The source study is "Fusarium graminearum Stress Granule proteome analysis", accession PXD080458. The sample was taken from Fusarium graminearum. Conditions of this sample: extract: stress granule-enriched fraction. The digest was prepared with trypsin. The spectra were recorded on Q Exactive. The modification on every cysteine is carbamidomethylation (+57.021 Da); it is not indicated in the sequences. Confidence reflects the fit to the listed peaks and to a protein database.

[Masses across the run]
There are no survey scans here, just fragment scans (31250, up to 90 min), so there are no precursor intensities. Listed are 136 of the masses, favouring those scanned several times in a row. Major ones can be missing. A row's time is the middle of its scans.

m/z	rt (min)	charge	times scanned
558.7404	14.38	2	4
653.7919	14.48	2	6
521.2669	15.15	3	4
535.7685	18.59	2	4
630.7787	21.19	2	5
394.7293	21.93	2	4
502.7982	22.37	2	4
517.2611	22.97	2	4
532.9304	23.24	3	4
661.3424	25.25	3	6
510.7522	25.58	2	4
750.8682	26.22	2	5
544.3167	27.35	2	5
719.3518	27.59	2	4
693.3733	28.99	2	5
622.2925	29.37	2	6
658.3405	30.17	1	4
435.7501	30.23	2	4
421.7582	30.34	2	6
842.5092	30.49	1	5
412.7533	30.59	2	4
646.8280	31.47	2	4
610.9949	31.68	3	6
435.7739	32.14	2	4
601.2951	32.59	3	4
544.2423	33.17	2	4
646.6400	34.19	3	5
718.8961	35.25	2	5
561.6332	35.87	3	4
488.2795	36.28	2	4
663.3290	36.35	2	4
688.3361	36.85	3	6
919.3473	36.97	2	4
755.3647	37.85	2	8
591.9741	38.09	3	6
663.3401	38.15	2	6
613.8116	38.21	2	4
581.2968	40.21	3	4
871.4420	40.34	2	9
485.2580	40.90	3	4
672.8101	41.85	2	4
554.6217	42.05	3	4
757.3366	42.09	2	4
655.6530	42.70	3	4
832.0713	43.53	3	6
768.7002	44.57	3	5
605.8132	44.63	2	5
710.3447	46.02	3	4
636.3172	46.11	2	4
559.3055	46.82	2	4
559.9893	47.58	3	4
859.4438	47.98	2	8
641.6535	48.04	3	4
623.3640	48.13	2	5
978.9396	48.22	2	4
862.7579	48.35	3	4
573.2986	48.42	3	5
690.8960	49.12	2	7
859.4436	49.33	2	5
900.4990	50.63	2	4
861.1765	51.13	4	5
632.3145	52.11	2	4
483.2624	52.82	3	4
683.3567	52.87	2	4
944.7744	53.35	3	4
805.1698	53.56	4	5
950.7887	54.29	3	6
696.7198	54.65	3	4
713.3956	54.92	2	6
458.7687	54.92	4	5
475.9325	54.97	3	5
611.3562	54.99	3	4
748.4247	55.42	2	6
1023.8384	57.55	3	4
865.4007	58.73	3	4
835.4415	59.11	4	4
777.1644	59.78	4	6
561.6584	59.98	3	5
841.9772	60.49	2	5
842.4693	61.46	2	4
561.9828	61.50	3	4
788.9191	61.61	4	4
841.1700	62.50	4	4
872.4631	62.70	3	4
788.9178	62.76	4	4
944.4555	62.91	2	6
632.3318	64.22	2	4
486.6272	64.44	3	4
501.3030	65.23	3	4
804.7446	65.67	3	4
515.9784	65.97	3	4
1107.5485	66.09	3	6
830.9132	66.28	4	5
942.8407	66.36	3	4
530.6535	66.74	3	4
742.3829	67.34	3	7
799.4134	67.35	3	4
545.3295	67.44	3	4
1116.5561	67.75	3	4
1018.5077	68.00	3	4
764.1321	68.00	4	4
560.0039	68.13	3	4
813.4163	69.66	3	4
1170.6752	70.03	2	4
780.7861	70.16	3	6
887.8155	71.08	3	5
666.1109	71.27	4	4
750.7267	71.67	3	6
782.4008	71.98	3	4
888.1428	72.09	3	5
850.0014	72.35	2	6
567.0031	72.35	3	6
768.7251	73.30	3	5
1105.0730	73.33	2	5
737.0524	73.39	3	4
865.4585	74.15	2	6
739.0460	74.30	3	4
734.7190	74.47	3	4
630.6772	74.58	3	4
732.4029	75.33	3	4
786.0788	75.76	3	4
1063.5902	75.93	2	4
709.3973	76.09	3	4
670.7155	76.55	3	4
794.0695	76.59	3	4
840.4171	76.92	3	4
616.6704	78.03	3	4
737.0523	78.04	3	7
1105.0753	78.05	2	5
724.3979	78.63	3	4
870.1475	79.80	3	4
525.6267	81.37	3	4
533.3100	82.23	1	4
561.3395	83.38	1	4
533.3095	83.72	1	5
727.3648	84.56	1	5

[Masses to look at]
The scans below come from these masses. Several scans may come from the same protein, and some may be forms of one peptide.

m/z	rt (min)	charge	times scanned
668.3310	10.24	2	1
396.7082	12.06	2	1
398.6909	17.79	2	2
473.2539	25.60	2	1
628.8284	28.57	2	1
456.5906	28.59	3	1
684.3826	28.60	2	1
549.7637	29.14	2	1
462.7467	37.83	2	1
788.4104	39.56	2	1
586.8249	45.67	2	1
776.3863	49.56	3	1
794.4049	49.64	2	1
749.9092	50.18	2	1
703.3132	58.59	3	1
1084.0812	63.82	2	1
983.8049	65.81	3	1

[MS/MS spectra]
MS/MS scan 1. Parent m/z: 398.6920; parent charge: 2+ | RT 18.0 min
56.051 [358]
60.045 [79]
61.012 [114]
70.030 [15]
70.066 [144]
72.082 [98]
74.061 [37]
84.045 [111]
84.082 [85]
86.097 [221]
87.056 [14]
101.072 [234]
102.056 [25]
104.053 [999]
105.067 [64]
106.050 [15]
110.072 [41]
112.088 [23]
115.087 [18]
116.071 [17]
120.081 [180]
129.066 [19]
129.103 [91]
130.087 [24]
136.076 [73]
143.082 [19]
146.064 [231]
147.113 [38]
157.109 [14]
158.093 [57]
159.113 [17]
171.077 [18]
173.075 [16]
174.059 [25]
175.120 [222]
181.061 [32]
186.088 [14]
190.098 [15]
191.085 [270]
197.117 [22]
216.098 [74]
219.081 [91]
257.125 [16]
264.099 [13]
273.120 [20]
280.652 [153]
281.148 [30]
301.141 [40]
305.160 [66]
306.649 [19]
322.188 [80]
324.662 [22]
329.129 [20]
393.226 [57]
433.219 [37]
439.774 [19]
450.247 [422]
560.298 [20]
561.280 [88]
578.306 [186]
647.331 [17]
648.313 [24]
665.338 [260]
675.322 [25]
Labelled peaks:
imm. S	60.045
imm. Q-NH3	84.045
imm. Q	101.072
imm. M	104.053
imm. R-NH3	112.088
imm. F	120.081
internal-GA	129.066
y1-H2O	157.109
y1-NH3	158.093
y1	175.120
internal-QG	186.088
a2	191.085
internal-SQ	216.098
b2	219.081
internal-QGA	257.125
internal-SQG	273.120
y2-NH3	305.160
y2	322.188
y6-NH3²⁺	324.662
b3-H2O	329.129
y3	393.226
y4-NH3	433.219
y4	450.247
y5-NH3	561.280
y5	578.306
y6-H2O	647.331
y6-NH3	648.313
y6	665.338
Assignment: MSQGAFR
Reliability: firm
From: Uncharacterized protein (FUG_LOCUS562587, A0A4U9EYE1, Gibberella zeae)

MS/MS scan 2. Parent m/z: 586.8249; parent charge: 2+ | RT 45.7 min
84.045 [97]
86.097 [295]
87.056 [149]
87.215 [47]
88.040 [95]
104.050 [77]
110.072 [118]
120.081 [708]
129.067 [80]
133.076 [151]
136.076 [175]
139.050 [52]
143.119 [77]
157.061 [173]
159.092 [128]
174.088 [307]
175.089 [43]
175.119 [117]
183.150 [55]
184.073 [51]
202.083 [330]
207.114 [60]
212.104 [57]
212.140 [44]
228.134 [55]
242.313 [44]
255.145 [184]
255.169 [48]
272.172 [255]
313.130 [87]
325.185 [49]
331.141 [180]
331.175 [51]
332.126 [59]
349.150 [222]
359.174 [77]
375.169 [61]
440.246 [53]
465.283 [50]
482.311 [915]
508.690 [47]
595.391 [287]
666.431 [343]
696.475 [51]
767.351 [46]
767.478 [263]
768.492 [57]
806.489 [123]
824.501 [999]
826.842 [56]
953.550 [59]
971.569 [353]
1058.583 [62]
Labelled peaks:
imm. L/I	86.097
a1	87.056
imm. F	120.081
a2	174.088
y1	175.119
b2-H2O	184.073
b2	202.083
y2-NH3	255.145
y2	272.172
b3-H2O	331.141
b3-NH3	332.126
b3	349.150
y4-NH3	465.283
y4	482.311
y5	595.391
y6	666.431
y7	767.478
y8-H2O	806.489
y8	824.501
y9-H2O	953.550
y9	971.569
Assignment: NSFGTALPIPR
Reliability: firm
From: Uncharacterized protein (FUG_LOCUS562587, A0A4U9EYE1, Gibberella zeae)

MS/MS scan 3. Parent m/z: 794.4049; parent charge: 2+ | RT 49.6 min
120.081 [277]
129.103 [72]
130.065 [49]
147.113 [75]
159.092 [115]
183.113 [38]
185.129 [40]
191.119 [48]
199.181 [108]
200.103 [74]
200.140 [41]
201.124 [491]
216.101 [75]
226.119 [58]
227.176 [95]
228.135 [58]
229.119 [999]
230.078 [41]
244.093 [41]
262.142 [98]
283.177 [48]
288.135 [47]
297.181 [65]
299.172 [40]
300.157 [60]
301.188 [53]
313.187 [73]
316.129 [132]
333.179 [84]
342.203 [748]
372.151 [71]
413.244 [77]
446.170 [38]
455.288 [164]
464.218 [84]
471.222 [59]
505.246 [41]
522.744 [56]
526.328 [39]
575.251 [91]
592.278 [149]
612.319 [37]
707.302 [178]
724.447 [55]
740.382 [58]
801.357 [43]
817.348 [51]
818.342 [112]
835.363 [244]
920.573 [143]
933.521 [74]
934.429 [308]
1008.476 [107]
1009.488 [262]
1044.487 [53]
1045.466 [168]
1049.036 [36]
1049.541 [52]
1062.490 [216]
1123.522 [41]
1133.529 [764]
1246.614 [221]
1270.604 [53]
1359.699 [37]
Labelled peaks:
y1-H2O	129.103
y1	147.113
internal-IA	185.129
internal-LL-CO	199.181
internal-AQ	200.103
internal-QV-CO	200.140
a2	201.124
internal-LL	227.176
internal-QV	228.135
b2	229.119
internal-QD	244.093
y2	262.142
internal-AQV	299.172
internal-IAQ	313.187
y3	333.179
b3	342.203
internal-QDQ	372.151
internal-DQMA	446.170
b4	455.288
y4	464.218
internal-QVQD	471.222
y9-H2O²⁺	522.744
b5	526.328
y5-NH3	575.251
y5	592.278
y6	707.302
y7-H2O	817.348
y7-NH3	818.342
y7	835.363
y8	934.429
y9-H2O	1044.487
y9-NH3	1045.466
y9	1062.490
y10	1133.529
y11	1246.614
y12	1359.699
Assignment: DLLIAQVQDQMADK
Reliability: firm
From: Uncharacterized protein (FUG_LOCUS562587, A0A4U9EYE1, Gibberella zeae)

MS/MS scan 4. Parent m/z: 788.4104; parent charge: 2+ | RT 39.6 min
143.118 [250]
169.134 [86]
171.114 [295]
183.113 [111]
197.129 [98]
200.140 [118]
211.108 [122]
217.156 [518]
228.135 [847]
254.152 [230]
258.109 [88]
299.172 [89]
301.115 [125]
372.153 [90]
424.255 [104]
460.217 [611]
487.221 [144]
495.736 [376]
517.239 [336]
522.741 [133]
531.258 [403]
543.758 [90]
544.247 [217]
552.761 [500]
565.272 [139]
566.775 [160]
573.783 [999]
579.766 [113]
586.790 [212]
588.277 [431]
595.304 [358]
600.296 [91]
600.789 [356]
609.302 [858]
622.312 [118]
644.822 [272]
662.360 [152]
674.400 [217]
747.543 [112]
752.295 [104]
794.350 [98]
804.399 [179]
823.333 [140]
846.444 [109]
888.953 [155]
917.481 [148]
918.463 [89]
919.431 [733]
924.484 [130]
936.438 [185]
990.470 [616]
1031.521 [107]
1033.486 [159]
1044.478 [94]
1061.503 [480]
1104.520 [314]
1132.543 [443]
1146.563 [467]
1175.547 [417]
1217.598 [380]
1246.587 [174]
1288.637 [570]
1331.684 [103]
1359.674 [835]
Labelled peaks:
internal-AV-CO	143.118
internal-PV-CO	169.134
internal-AV	171.114
internal-PV	197.129
a2	200.140
b2-NH3	211.108
y2	217.156
b2	228.135
internal-DAA	258.109
internal-DAN	301.115
internal-ANDA	372.153
b4	424.255
b11-NH3²⁺	565.272
b11²⁺	573.783
b12-H2O²⁺	600.296
b12-NH3²⁺	600.789
b12²⁺	609.302
b13²⁺	644.822
b6	674.400
b8	846.444
b9	917.481
b10	1031.521
b11	1146.563
b12	1217.598
b13	1288.637
y14-NH3	1331.684
b14	1359.674
Assignment: INPVLHGDANDAAAVV
Reliability: firm
From: Uncharacterized protein (FUG_LOCUS562587, A0A4U9EYE1, Gibberella zeae)

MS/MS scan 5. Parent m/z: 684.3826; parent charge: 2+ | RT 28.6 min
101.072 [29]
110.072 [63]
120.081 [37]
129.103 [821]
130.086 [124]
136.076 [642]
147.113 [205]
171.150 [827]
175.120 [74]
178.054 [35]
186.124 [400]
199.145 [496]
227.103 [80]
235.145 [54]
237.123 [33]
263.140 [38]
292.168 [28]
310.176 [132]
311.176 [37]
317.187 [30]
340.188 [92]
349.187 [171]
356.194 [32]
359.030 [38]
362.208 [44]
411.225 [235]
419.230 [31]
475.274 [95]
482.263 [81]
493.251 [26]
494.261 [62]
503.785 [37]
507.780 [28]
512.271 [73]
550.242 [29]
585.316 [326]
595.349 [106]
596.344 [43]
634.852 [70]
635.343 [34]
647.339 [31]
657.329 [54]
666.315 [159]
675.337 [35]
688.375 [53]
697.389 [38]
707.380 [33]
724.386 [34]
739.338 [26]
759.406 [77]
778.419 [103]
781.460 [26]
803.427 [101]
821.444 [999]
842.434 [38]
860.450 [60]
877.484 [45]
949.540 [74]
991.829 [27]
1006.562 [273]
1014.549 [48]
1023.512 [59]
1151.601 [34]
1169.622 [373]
Labelled peaks:
y1-H2O	129.103
y1-NH3	130.086
imm. Y	136.076
y1	147.113
a2	171.150
internal-GK	186.124
b2	199.145
internal-PE	227.103
internal-VY-CO	235.145
internal-VY	263.140
y2-H2O	292.168
y2	310.176
internal-PEL	340.188
internal-YGK	349.187
b3	362.208
y3	411.225
b4	419.230
y8²⁺	475.274
y4	482.263
y9²⁺	503.785
internal-PELAT	512.271
y10²⁺	585.316
y5	595.349
y11²⁺	634.852
internal-PELATY	675.337
y6	724.386
y7-H2O	803.427
y7	821.444
y8	949.540
y9	1006.562
y10	1169.622
Assignment: VVYGKPELATYK
Reliability: firm
From: Uncharacterized protein (FUG_LOCUS562587, A0A4U9EYE1, Gibberella zeae)

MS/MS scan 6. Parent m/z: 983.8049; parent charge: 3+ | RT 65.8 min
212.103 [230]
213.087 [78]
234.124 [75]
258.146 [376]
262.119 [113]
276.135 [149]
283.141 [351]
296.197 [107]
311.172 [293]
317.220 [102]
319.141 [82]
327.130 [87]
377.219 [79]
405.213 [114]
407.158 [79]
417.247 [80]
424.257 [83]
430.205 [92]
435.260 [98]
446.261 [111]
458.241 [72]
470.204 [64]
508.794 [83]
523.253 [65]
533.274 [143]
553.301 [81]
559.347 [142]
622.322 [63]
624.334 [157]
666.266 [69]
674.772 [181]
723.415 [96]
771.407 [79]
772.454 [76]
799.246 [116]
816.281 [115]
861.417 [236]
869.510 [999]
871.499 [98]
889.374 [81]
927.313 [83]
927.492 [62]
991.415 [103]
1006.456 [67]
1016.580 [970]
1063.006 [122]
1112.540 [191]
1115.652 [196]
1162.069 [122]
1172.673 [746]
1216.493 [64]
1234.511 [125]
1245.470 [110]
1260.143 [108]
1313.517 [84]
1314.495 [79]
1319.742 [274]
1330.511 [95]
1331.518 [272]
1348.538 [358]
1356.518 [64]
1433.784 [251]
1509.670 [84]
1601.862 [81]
Labelled peaks:
internal-NP	212.103
internal-NF-CO	234.124
b3	258.146
internal-NF	262.119
internal-FQ	276.135
internal-NPA	283.141
internal-PNV	311.172
y3	317.220
internal-NFG	319.141
a4	377.219
b4	405.213
internal-PNVL	424.257
y8²⁺	435.260
y4	446.261
internal-VFPN	458.241
y9²⁺	508.794
b5	533.274
internal-PNVLE	553.301
y5	559.347
internal-PNVLEA	624.334
y7	772.454
y8	869.510
b10	991.415
y9	1016.580
y10	1115.652
y11	1172.673
b12-H2O	1216.493
b12	1234.511
y12	1319.742
b13-NH3	1331.518
b13	1348.538
y13	1433.784
y15	1601.862
Assignment: TGVFQGGDNDENNPANFGVFPNVLEAVK
Reliability: firm
From: Uncharacterized protein (FUG_LOCUS562587, A0A4U9EYE1, Gibberella zeae)

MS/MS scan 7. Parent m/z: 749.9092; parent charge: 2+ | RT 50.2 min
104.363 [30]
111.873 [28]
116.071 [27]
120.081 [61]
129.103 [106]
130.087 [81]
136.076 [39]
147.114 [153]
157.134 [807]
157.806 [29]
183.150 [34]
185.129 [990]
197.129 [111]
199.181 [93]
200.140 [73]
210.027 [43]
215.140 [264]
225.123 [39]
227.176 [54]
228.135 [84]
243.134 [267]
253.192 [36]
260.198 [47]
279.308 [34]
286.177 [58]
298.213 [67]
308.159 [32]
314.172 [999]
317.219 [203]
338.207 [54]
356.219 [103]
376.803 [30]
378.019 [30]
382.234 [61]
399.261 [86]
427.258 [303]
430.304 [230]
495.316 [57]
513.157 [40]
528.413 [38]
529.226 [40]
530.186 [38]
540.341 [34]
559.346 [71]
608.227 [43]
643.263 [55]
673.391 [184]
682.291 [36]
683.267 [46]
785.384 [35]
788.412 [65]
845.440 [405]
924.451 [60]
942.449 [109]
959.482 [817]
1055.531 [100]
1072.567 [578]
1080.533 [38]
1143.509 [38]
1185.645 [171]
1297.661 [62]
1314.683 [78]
Labelled peaks:
y1-H2O	129.103
y1-NH3	130.087
y1	147.114
a2	157.134
b2	185.129
internal-IL-CO	199.181
internal-LN-CO	200.140
internal-LE-CO	215.140
internal-LE-H2O	225.123
internal-IL	227.176
internal-LN	228.135
internal-LE	243.134
y2	260.198
a3	286.177
b3	314.172
y3	317.219
internal-LEI-H2O	338.207
internal-LEI	356.219
a4	399.261
b4	427.258
y4	430.304
b5	540.341
y5	559.346
y6	673.391
y7	788.412
y8	845.440
y9-NH3	942.449
y9	959.482
y10-NH3	1055.531
y10	1072.567
y11	1185.645
y12-NH3	1297.661
y12	1314.683
Assignment: ALEILNGDNELGIK
Reliability: firm
From: Uncharacterized protein (FUG_LOCUS562587, A0A4U9EYE1, Gibberella zeae)

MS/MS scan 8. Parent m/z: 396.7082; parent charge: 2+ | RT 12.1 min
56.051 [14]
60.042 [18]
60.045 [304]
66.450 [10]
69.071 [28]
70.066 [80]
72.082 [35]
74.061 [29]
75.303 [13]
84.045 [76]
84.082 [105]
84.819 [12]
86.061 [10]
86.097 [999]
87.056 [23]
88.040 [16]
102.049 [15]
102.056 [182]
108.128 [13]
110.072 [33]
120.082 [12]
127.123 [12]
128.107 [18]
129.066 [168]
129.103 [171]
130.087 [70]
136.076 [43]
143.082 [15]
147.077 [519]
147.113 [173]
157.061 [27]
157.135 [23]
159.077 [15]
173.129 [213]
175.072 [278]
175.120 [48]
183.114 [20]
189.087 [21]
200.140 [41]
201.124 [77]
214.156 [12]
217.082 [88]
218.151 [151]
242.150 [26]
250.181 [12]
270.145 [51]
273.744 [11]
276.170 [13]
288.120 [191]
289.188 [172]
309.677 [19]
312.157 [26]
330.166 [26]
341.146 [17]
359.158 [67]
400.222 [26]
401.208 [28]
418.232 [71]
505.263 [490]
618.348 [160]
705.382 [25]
Labelled peaks:
a1	60.045
imm. E-H2O	84.045
imm. K-NH3	84.082
imm. L/I	86.097
imm. E	102.056
y1-H2O	129.103
y1-NH3	130.087
internal-AA	143.082
a2	147.077
y1	147.113
b2-H2O	157.061
b2	175.072
internal-SE-CO	189.087
y2-H2O	200.140
y2-NH3	201.124
internal-SE	217.082
y2	218.151
b3-H2O	270.145
internal-SEA	288.120
y3	289.188
y6²⁺	309.677
internal-ISE-H2O	312.157
internal-ISE	330.166
internal-SEAA	359.158
y4-H2O	400.222
y4-NH3	401.208
y4	418.232
y5	505.263
y6	618.348
y7	705.382
Assignment: SSISEAAK
Reliability: firm
From: Uncharacterized protein (FUG_LOCUS562587, A0A4U9EYE1, Gibberella zeae)

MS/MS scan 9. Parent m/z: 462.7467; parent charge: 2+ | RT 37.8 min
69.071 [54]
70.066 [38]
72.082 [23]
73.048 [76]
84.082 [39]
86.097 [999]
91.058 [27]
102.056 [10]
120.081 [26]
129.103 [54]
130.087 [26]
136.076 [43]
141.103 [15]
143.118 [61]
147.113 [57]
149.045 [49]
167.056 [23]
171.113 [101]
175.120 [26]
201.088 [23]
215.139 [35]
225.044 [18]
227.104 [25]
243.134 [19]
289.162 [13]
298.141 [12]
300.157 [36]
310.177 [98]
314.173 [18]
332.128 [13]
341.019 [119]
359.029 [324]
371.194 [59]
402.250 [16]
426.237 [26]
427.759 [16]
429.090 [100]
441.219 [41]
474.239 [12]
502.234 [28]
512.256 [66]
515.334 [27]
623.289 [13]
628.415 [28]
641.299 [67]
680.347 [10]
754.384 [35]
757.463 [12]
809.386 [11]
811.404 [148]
Labelled peaks:
imm. K-NH3	84.082
imm. L/I	86.097
imm. E	102.056
y1-H2O	129.103
y1-NH3	130.087
imm. Y	136.076
a2	143.118
y1	147.113
b2	171.113
internal-EA	201.088
internal-LE-CO	215.139
internal-LE	243.134
internal-GLE	300.157
y2	310.177
internal-LEA	314.173
internal-EAM	332.128
internal-GLEA	371.194
y3	441.219
y4	512.256
y5-H2O	623.289
y5	641.299
y6	754.384
y7	811.404
Assignment: IGLEAMYK
Reliability: firm
From: Uncharacterized protein (FUG_LOCUS562587, A0A4U9EYE1, Gibberella zeae)
Likely also present: APEILLGGR/2 at m/z 463.28, with y1 175.120, y3 289.162, b3 298.141, y4 402.250, y5 515.334, y6 628.415, y7 757.463

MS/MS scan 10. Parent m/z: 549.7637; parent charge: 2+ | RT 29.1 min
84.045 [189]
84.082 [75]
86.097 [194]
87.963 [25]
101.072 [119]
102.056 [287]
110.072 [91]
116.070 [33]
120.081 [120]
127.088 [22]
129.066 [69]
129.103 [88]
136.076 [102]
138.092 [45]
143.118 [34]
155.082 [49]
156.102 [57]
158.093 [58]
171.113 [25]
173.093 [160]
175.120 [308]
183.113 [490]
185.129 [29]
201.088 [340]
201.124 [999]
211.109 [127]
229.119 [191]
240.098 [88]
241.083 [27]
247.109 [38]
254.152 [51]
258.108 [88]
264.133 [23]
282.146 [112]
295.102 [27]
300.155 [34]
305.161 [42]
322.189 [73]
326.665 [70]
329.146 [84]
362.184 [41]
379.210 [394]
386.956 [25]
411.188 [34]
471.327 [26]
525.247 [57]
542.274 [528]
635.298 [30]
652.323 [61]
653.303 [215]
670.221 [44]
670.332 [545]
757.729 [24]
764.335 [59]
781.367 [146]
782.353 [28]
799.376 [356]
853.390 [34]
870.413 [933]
Labelled peaks:
imm. E-H2O	84.045
imm. Q	101.072
a1	102.056
imm. F	120.081
imm. Y	136.076
internal-VA-CO	143.118
y1-NH3	158.093
internal-VA	171.113
internal-AE-CO	173.093
y1	175.120
internal-AE	201.088
a2	201.124
b2-H2O	211.109
b2	229.119
internal-EQ-H2O	240.098
internal-EQ	258.108
b3-H2O	282.146
b3	300.155
y2-NH3	305.161
y2	322.189
internal-AEQ	329.146
y3-NH3	362.184
y3	379.210
b4-H2O	411.188
y4-NH3	525.247
y4	542.274
y5-NH3	653.303
y5	670.332
y6-H2O	781.367
y6-NH3	782.353
y6	799.376
y7-NH3	853.390
y7	870.413
Assignment: EVAEQYGFR
Reliability: firm
From: Uncharacterized protein (FUG_LOCUS562587, A0A4U9EYE1, Gibberella zeae)

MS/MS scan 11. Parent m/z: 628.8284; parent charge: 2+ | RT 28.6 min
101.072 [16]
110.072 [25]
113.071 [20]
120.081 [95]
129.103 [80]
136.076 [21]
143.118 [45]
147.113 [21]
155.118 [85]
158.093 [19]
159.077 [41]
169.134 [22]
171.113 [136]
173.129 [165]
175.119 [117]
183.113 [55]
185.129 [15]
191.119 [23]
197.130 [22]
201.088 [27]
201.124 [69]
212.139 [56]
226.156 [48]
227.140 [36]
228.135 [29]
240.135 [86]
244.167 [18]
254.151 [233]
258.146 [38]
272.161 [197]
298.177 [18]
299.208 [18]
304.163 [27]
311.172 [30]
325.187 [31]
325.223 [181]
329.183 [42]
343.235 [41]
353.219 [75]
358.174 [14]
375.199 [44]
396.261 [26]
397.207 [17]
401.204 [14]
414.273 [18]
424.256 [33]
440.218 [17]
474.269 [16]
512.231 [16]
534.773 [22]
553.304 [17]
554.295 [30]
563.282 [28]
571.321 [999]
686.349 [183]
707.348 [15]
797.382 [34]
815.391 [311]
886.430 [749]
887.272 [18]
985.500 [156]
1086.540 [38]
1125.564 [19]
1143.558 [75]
Labelled peaks:
a2	143.118
y1-NH3	158.093
internal-GT	159.077
internal-PV-CO	169.134
b2	171.113
internal-TV-CO	173.129
y1	175.119
internal-TV-H2O	183.113
internal-PV	197.130
internal-AE	201.088
internal-TV	201.124
internal-GTV-H2O	240.135
a3	244.167
b3-H2O	254.151
internal-GTV	258.146
b3	272.161
y2	304.163
internal-GTVA	329.183
b4-H2O	353.219
y3-NH3	358.174
y3	375.199
internal-PVAE	397.207
internal-TVAE	401.204
b5-H2O	424.256
y4	474.269
y10-H2O²⁺	534.773
b6-H2O	553.304
y5-NH3	554.295
y11-H2O²⁺	563.282
y5	571.321
y7-H2O	797.382
y7	815.391
y8	886.430
y9	985.500
y10	1086.540
y11-H2O	1125.564
y11	1143.558
Assignment: LGTVAEDPVAER
Reliability: firm
From: Uncharacterized protein (FUG_LOCUS562587, A0A4U9EYE1, Gibberella zeae)

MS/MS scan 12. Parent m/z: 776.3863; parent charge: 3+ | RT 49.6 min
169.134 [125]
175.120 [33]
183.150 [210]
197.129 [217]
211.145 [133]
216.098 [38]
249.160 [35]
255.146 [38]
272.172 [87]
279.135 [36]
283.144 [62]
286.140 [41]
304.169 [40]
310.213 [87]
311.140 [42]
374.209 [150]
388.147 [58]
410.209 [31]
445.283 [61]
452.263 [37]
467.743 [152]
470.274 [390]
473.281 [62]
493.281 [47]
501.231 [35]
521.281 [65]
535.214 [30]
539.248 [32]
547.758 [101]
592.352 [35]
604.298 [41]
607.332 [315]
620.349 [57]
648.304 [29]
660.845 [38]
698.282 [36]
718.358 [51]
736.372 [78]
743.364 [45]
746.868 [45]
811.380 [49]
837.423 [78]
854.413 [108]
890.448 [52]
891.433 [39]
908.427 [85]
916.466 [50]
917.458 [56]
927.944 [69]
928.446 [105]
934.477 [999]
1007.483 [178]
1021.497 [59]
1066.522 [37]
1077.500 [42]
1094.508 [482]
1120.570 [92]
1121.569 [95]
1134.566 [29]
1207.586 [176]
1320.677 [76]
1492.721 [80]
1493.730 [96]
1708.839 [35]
Labelled peaks:
a2	169.134
y1	175.120
internal-PI-CO	183.150
b2	197.129
internal-PI	211.145
internal-SQ	216.098
y2-NH3	255.146
y2	272.172
internal-YF-CO	283.144
internal-GDL	286.140
y5²⁺	304.169
b3	310.213
internal-YF	311.140
internal-PIY	374.209
internal-SQGD	388.147
y7-H2O²⁺	410.209
a4	445.283
y4-H2O	452.263
y8²⁺	467.743
y4	470.274
b4	473.281
internal-PIYF	521.281
y9-NH3²⁺	539.248
y9²⁺	547.758
a5	592.352
y10²⁺	604.298
y5	607.332
b5	620.349
y11²⁺	660.845
y12²⁺	718.358
y6	736.372
y19³⁺	743.364
y13²⁺	746.868
y7	837.423
y15²⁺	854.413
y8-H2O	916.466
y8-NH3	917.458
y16²⁺	927.944
y16²⁺ 13C	928.446
y8	934.477
b9	1007.483
y9	1094.508
b10	1120.570
b10 13C	1121.569
y10	1207.586
y11	1320.677
y13	1492.721
y13 13C	1493.730
Assignment: VPIYFSQGDLLCPTEHPTPR
Reliability: firm
From: Uncharacterized protein (FUG_LOCUS562587, A0A4U9EYE1, Gibberella zeae)

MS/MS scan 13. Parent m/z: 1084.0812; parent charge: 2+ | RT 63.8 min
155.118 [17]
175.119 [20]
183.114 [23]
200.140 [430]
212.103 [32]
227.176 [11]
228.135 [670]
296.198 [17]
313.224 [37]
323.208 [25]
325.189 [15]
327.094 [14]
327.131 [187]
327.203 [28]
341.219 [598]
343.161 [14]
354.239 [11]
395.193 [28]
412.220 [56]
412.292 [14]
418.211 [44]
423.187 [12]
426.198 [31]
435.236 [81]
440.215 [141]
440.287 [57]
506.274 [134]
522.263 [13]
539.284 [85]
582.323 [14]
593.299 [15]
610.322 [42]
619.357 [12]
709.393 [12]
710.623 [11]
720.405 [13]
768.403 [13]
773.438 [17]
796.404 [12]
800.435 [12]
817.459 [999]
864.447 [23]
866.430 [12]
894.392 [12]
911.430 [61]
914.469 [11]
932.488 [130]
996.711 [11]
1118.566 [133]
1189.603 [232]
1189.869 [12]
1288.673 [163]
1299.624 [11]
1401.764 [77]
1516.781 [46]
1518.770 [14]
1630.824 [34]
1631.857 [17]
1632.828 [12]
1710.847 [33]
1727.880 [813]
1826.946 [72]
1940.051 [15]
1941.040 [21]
Labelled peaks:
y1	175.119
a2	200.140
internal-PN	212.103
internal-II	227.176
b2	228.135
a3	313.224
b3-H2O	323.208
internal-PND	327.131
b3	341.219
internal-NDI	343.161
a4	412.292
y3-NH3	418.211
internal-VPND	426.198
y3	435.236
internal-PNDI	440.215
b4	440.287
y4	506.274
internal-PNDIV	539.284
internal-PNDIVA	610.322
y5	619.357
y6	720.405
y7-NH3	800.435
y7	817.459
y15²⁺	864.447
y8-H2O	914.469
y8	932.488
y9	1118.566
y10	1189.603
y11	1288.673
y12	1401.764
y13	1516.781
y14	1630.824
y15-NH3	1710.847
y15	1727.880
y16	1826.946
Assignment: NIIVPNDIVAWDPTIAPYR
Reliability: firm
From: Uncharacterized protein (FUG_LOCUS562587, A0A4U9EYE1, Gibberella zeae)

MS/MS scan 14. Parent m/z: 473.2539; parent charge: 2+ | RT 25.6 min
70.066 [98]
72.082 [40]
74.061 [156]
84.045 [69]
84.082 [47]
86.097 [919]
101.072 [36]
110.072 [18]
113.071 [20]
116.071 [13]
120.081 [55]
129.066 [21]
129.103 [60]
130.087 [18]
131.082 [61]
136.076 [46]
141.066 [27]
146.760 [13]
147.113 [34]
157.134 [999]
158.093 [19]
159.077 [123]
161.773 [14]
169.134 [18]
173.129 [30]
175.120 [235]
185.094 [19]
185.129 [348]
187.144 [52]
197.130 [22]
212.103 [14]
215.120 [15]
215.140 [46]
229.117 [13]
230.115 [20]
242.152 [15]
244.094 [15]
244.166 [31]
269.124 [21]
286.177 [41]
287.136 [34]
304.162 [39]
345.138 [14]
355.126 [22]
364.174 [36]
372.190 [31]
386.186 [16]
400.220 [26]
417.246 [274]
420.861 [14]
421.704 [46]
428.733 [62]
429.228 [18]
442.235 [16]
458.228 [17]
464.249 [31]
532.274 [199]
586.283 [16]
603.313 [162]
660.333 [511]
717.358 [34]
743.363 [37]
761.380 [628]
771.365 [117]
Labelled peaks:
imm. T	74.061
imm. E-H2O	84.045
imm. L/I	86.097
internal-GA-CO	101.072
internal-GA	129.066
internal-TG-CO	131.082
internal-TG-H2O	141.066
a2	157.134
y1-NH3	158.093
internal-TG	159.077
y1	175.120
b2	185.129
internal-LT-CO	187.144
internal-LT-H2O	197.130
internal-TGA-H2O	212.103
internal-LT	215.140
internal-DL	229.117
internal-TGA	230.115
internal-GAD	244.094
b3	286.177
y2-NH3	287.136
y2	304.162
y7-H2O²⁺	372.190
y3-NH3	400.220
y3	417.246
y8-H2O²⁺	428.733
prec-H2O²⁺	464.249
y4	532.274
y5-NH3	586.283
y5	603.313
y6	660.333
y7	761.380
Assignment: ALTGADLER
Reliability: firm
From: Uncharacterized protein (FUG_LOCUS562587, A0A4U9EYE1, Gibberella zeae)

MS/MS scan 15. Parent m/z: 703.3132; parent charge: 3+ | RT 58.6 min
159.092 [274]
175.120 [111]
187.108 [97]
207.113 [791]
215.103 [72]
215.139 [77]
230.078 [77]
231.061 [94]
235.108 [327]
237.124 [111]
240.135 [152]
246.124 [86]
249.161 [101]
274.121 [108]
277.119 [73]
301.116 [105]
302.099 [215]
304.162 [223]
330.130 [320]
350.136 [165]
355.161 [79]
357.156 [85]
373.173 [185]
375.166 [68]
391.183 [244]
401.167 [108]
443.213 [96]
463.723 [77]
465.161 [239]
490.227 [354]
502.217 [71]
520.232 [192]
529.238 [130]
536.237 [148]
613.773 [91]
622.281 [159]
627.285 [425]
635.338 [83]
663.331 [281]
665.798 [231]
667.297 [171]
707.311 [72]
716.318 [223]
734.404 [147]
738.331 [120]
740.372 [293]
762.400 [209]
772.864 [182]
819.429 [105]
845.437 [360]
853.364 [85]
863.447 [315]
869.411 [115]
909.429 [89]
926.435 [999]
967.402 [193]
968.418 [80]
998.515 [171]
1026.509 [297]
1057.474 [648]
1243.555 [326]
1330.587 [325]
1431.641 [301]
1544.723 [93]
Labelled peaks:
imm. W	159.092
y1	175.120
internal-DV-CO	187.108
a2	207.113
internal-DV	215.103
internal-LT	215.139
internal-DD	231.061
b2	235.108
internal-SW-CO	246.124
internal-SW	274.121
internal-ADD	302.099
y2	304.162
internal-DDV	330.130
b3	350.136
internal-TSW-H2O	357.156
internal-TSW	375.166
internal-ADDV	401.167
internal-DDVL	443.213
y8²⁺	463.723
b4	465.161
y4	490.227
y9-H2O²⁺	520.232
y9²⁺	529.238
y10-NH3²⁺	613.773
y10²⁺	622.281
y5	627.285
y11²⁺	665.798
y12-H2O²⁺	707.311
y12²⁺	716.318
y6	740.372
y13²⁺	772.864
y7	869.411
y8	926.435
y9	1057.474
y10	1243.555
y11	1330.587
y12	1431.641
y13	1544.723
Assignment: YADDVLTSWMGELHGEER
Reliability: good
From: Uncharacterized protein (FUG_LOCUS562587, A0A4U9EYE1, Gibberella zeae)

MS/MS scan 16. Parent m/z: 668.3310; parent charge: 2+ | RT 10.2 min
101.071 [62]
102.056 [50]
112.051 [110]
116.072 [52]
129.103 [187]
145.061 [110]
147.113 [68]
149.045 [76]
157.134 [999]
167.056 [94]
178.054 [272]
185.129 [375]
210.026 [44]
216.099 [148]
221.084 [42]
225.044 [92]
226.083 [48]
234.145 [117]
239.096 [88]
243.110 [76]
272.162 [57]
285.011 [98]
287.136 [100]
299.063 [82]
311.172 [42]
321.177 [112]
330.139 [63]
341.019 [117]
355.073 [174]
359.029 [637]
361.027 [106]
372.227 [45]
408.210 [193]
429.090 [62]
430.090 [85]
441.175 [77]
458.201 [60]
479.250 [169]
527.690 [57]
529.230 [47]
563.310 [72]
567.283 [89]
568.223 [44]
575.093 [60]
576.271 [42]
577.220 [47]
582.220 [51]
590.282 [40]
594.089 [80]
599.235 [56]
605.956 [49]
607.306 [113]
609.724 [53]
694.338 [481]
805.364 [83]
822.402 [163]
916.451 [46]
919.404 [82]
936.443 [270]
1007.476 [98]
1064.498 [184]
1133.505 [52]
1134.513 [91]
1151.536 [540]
Labelled peaks:
imm. Q	101.071
y1-H2O	129.103
internal-SG	145.061
y1	147.113
a2	157.134
b2	185.129
internal-QS	216.099
y2	234.145
internal-NQ	243.110
b3	272.162
internal-SQA	287.136
b4-H2O	311.172
y3	321.177
internal-NQS	330.139
y4	408.210
internal-NQSQ	458.201
y5	479.250
y12²⁺	576.271
y6-NH3	590.282
y6	607.306
y7	694.338
y8-NH3	805.364
y8	822.402
y9-NH3	919.404
y9	936.443
y10	1007.476
y11	1064.498
y12-NH3	1134.513
y12	1151.536
Assignment: AISGANQSQASSSK
Reliability: firm
From: Meiotically up-regulated protein Msb1/Mug8 domain-containing protein (FUG_LOCUS257993, A0A2H3G3Q1, Gibberella zeae)

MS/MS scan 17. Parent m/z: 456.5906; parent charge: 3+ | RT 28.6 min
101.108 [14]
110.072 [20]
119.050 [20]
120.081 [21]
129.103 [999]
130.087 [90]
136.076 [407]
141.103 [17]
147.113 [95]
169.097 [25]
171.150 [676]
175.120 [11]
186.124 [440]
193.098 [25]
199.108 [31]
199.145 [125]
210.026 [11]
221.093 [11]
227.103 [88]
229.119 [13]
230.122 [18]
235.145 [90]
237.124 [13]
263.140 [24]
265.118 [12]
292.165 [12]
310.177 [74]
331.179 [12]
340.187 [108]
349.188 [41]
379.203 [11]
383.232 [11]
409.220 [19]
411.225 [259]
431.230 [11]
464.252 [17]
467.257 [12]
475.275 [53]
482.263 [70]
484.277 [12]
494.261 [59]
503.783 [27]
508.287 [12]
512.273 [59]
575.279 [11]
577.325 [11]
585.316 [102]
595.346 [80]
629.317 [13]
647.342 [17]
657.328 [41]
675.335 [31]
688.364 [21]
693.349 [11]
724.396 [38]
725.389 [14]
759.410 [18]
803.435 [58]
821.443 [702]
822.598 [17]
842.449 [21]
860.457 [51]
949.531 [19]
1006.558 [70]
Same neutral mass as scan 5, in a different charge state and at about the same time. Shared peaks include scan 5's y5, y6, y7, y8, y8²⁺, y9, y9²⁺ and y10²⁺.
Labelled peaks:
imm. K	101.108
y1-H2O	129.103
y1-NH3	130.087
imm. Y	136.076
y1	147.113
a2	171.150
internal-GK	186.124
internal-YG-CO	193.098
internal-PE-CO	199.108
b2	199.145
internal-YG	221.093
internal-PE	227.103
internal-VY-CO	235.145
internal-TY-CO	237.124
internal-VY	263.140
internal-TY	265.118
y2-H2O	292.165
y2	310.177
internal-PEL	340.187
internal-YGK	349.188
y3	411.225
y4-H2O	464.252
y8²⁺	475.275
y4	482.263
y9²⁺	503.783
internal-PELAT	512.273
y10²⁺	585.316
y5	595.346
internal-PELATY	675.335
y6	724.396
y7-H2O	803.435
y7	821.443
y8	949.531
y9	1006.558
Assignment: VVYGKPELATYK
Reliability: firm
From: Uncharacterized protein (FUG_LOCUS562587, A0A4U9EYE1, Gibberella zeae)

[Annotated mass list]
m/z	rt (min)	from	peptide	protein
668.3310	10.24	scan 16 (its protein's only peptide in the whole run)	AISGANQSQASSSK	Meiotically up-regulated protein Msb1/Mug8 domain-containing protein (A0A2H3G3Q1) (rests on one peptide)
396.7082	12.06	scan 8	SSISEAAK	Uncharacterized protein (A0A4U9EYE1)
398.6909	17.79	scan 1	MSQGAFR	Uncharacterized protein (A0A4U9EYE1)
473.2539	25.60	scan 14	ALTGADLER	Uncharacterized protein (A0A4U9EYE1)
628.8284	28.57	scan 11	LGTVAEDPVAER	Uncharacterized protein (A0A4U9EYE1)
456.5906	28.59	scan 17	VVYGKPELATYK	Uncharacterized protein (A0A4U9EYE1)
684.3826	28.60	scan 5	VVYGKPELATYK	Uncharacterized protein (A0A4U9EYE1)
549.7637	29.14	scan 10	EVAEQYGFR	Uncharacterized protein (A0A4U9EYE1)
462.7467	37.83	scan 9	IGLEAMYK	Uncharacterized protein (A0A4U9EYE1)
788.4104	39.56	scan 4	INPVLHGDANDAAAVV	Uncharacterized protein (A0A4U9EYE1)
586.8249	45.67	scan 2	NSFGTALPIPR	Uncharacterized protein (A0A4U9EYE1)
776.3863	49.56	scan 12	VPIYFSQGDLLCPTEHPTPR	Uncharacterized protein (A0A4U9EYE1)
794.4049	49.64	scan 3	DLLIAQVQDQMADK	Uncharacterized protein (A0A4U9EYE1)
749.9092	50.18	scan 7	ALEILNGDNELGIK	Uncharacterized protein (A0A4U9EYE1)
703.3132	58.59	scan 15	YADDVLTSWMGELHGEER	Uncharacterized protein (A0A4U9EYE1)
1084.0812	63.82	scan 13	NIIVPNDIVAWDPTIAPYR	Uncharacterized protein (A0A4U9EYE1)
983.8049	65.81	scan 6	TGVFQGGDNDENNPANFGVFPNVLEAVK	Uncharacterized protein (A0A4U9EYE1)

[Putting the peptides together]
- Scans 1, 2, 3, 4, 5, 6, 7, 8, 9, 10, 11, 12, 13, 14, 15 and 17: 15 peptides of Uncharacterized protein (FUG_LOCUS562587, A0A4U9EYE1, Gibberella zeae). These scans cover residues 54-61, 80-90, 119-132, 162-175, 238-265, 315-400, 431-458 and 477-492 of its 492 residues.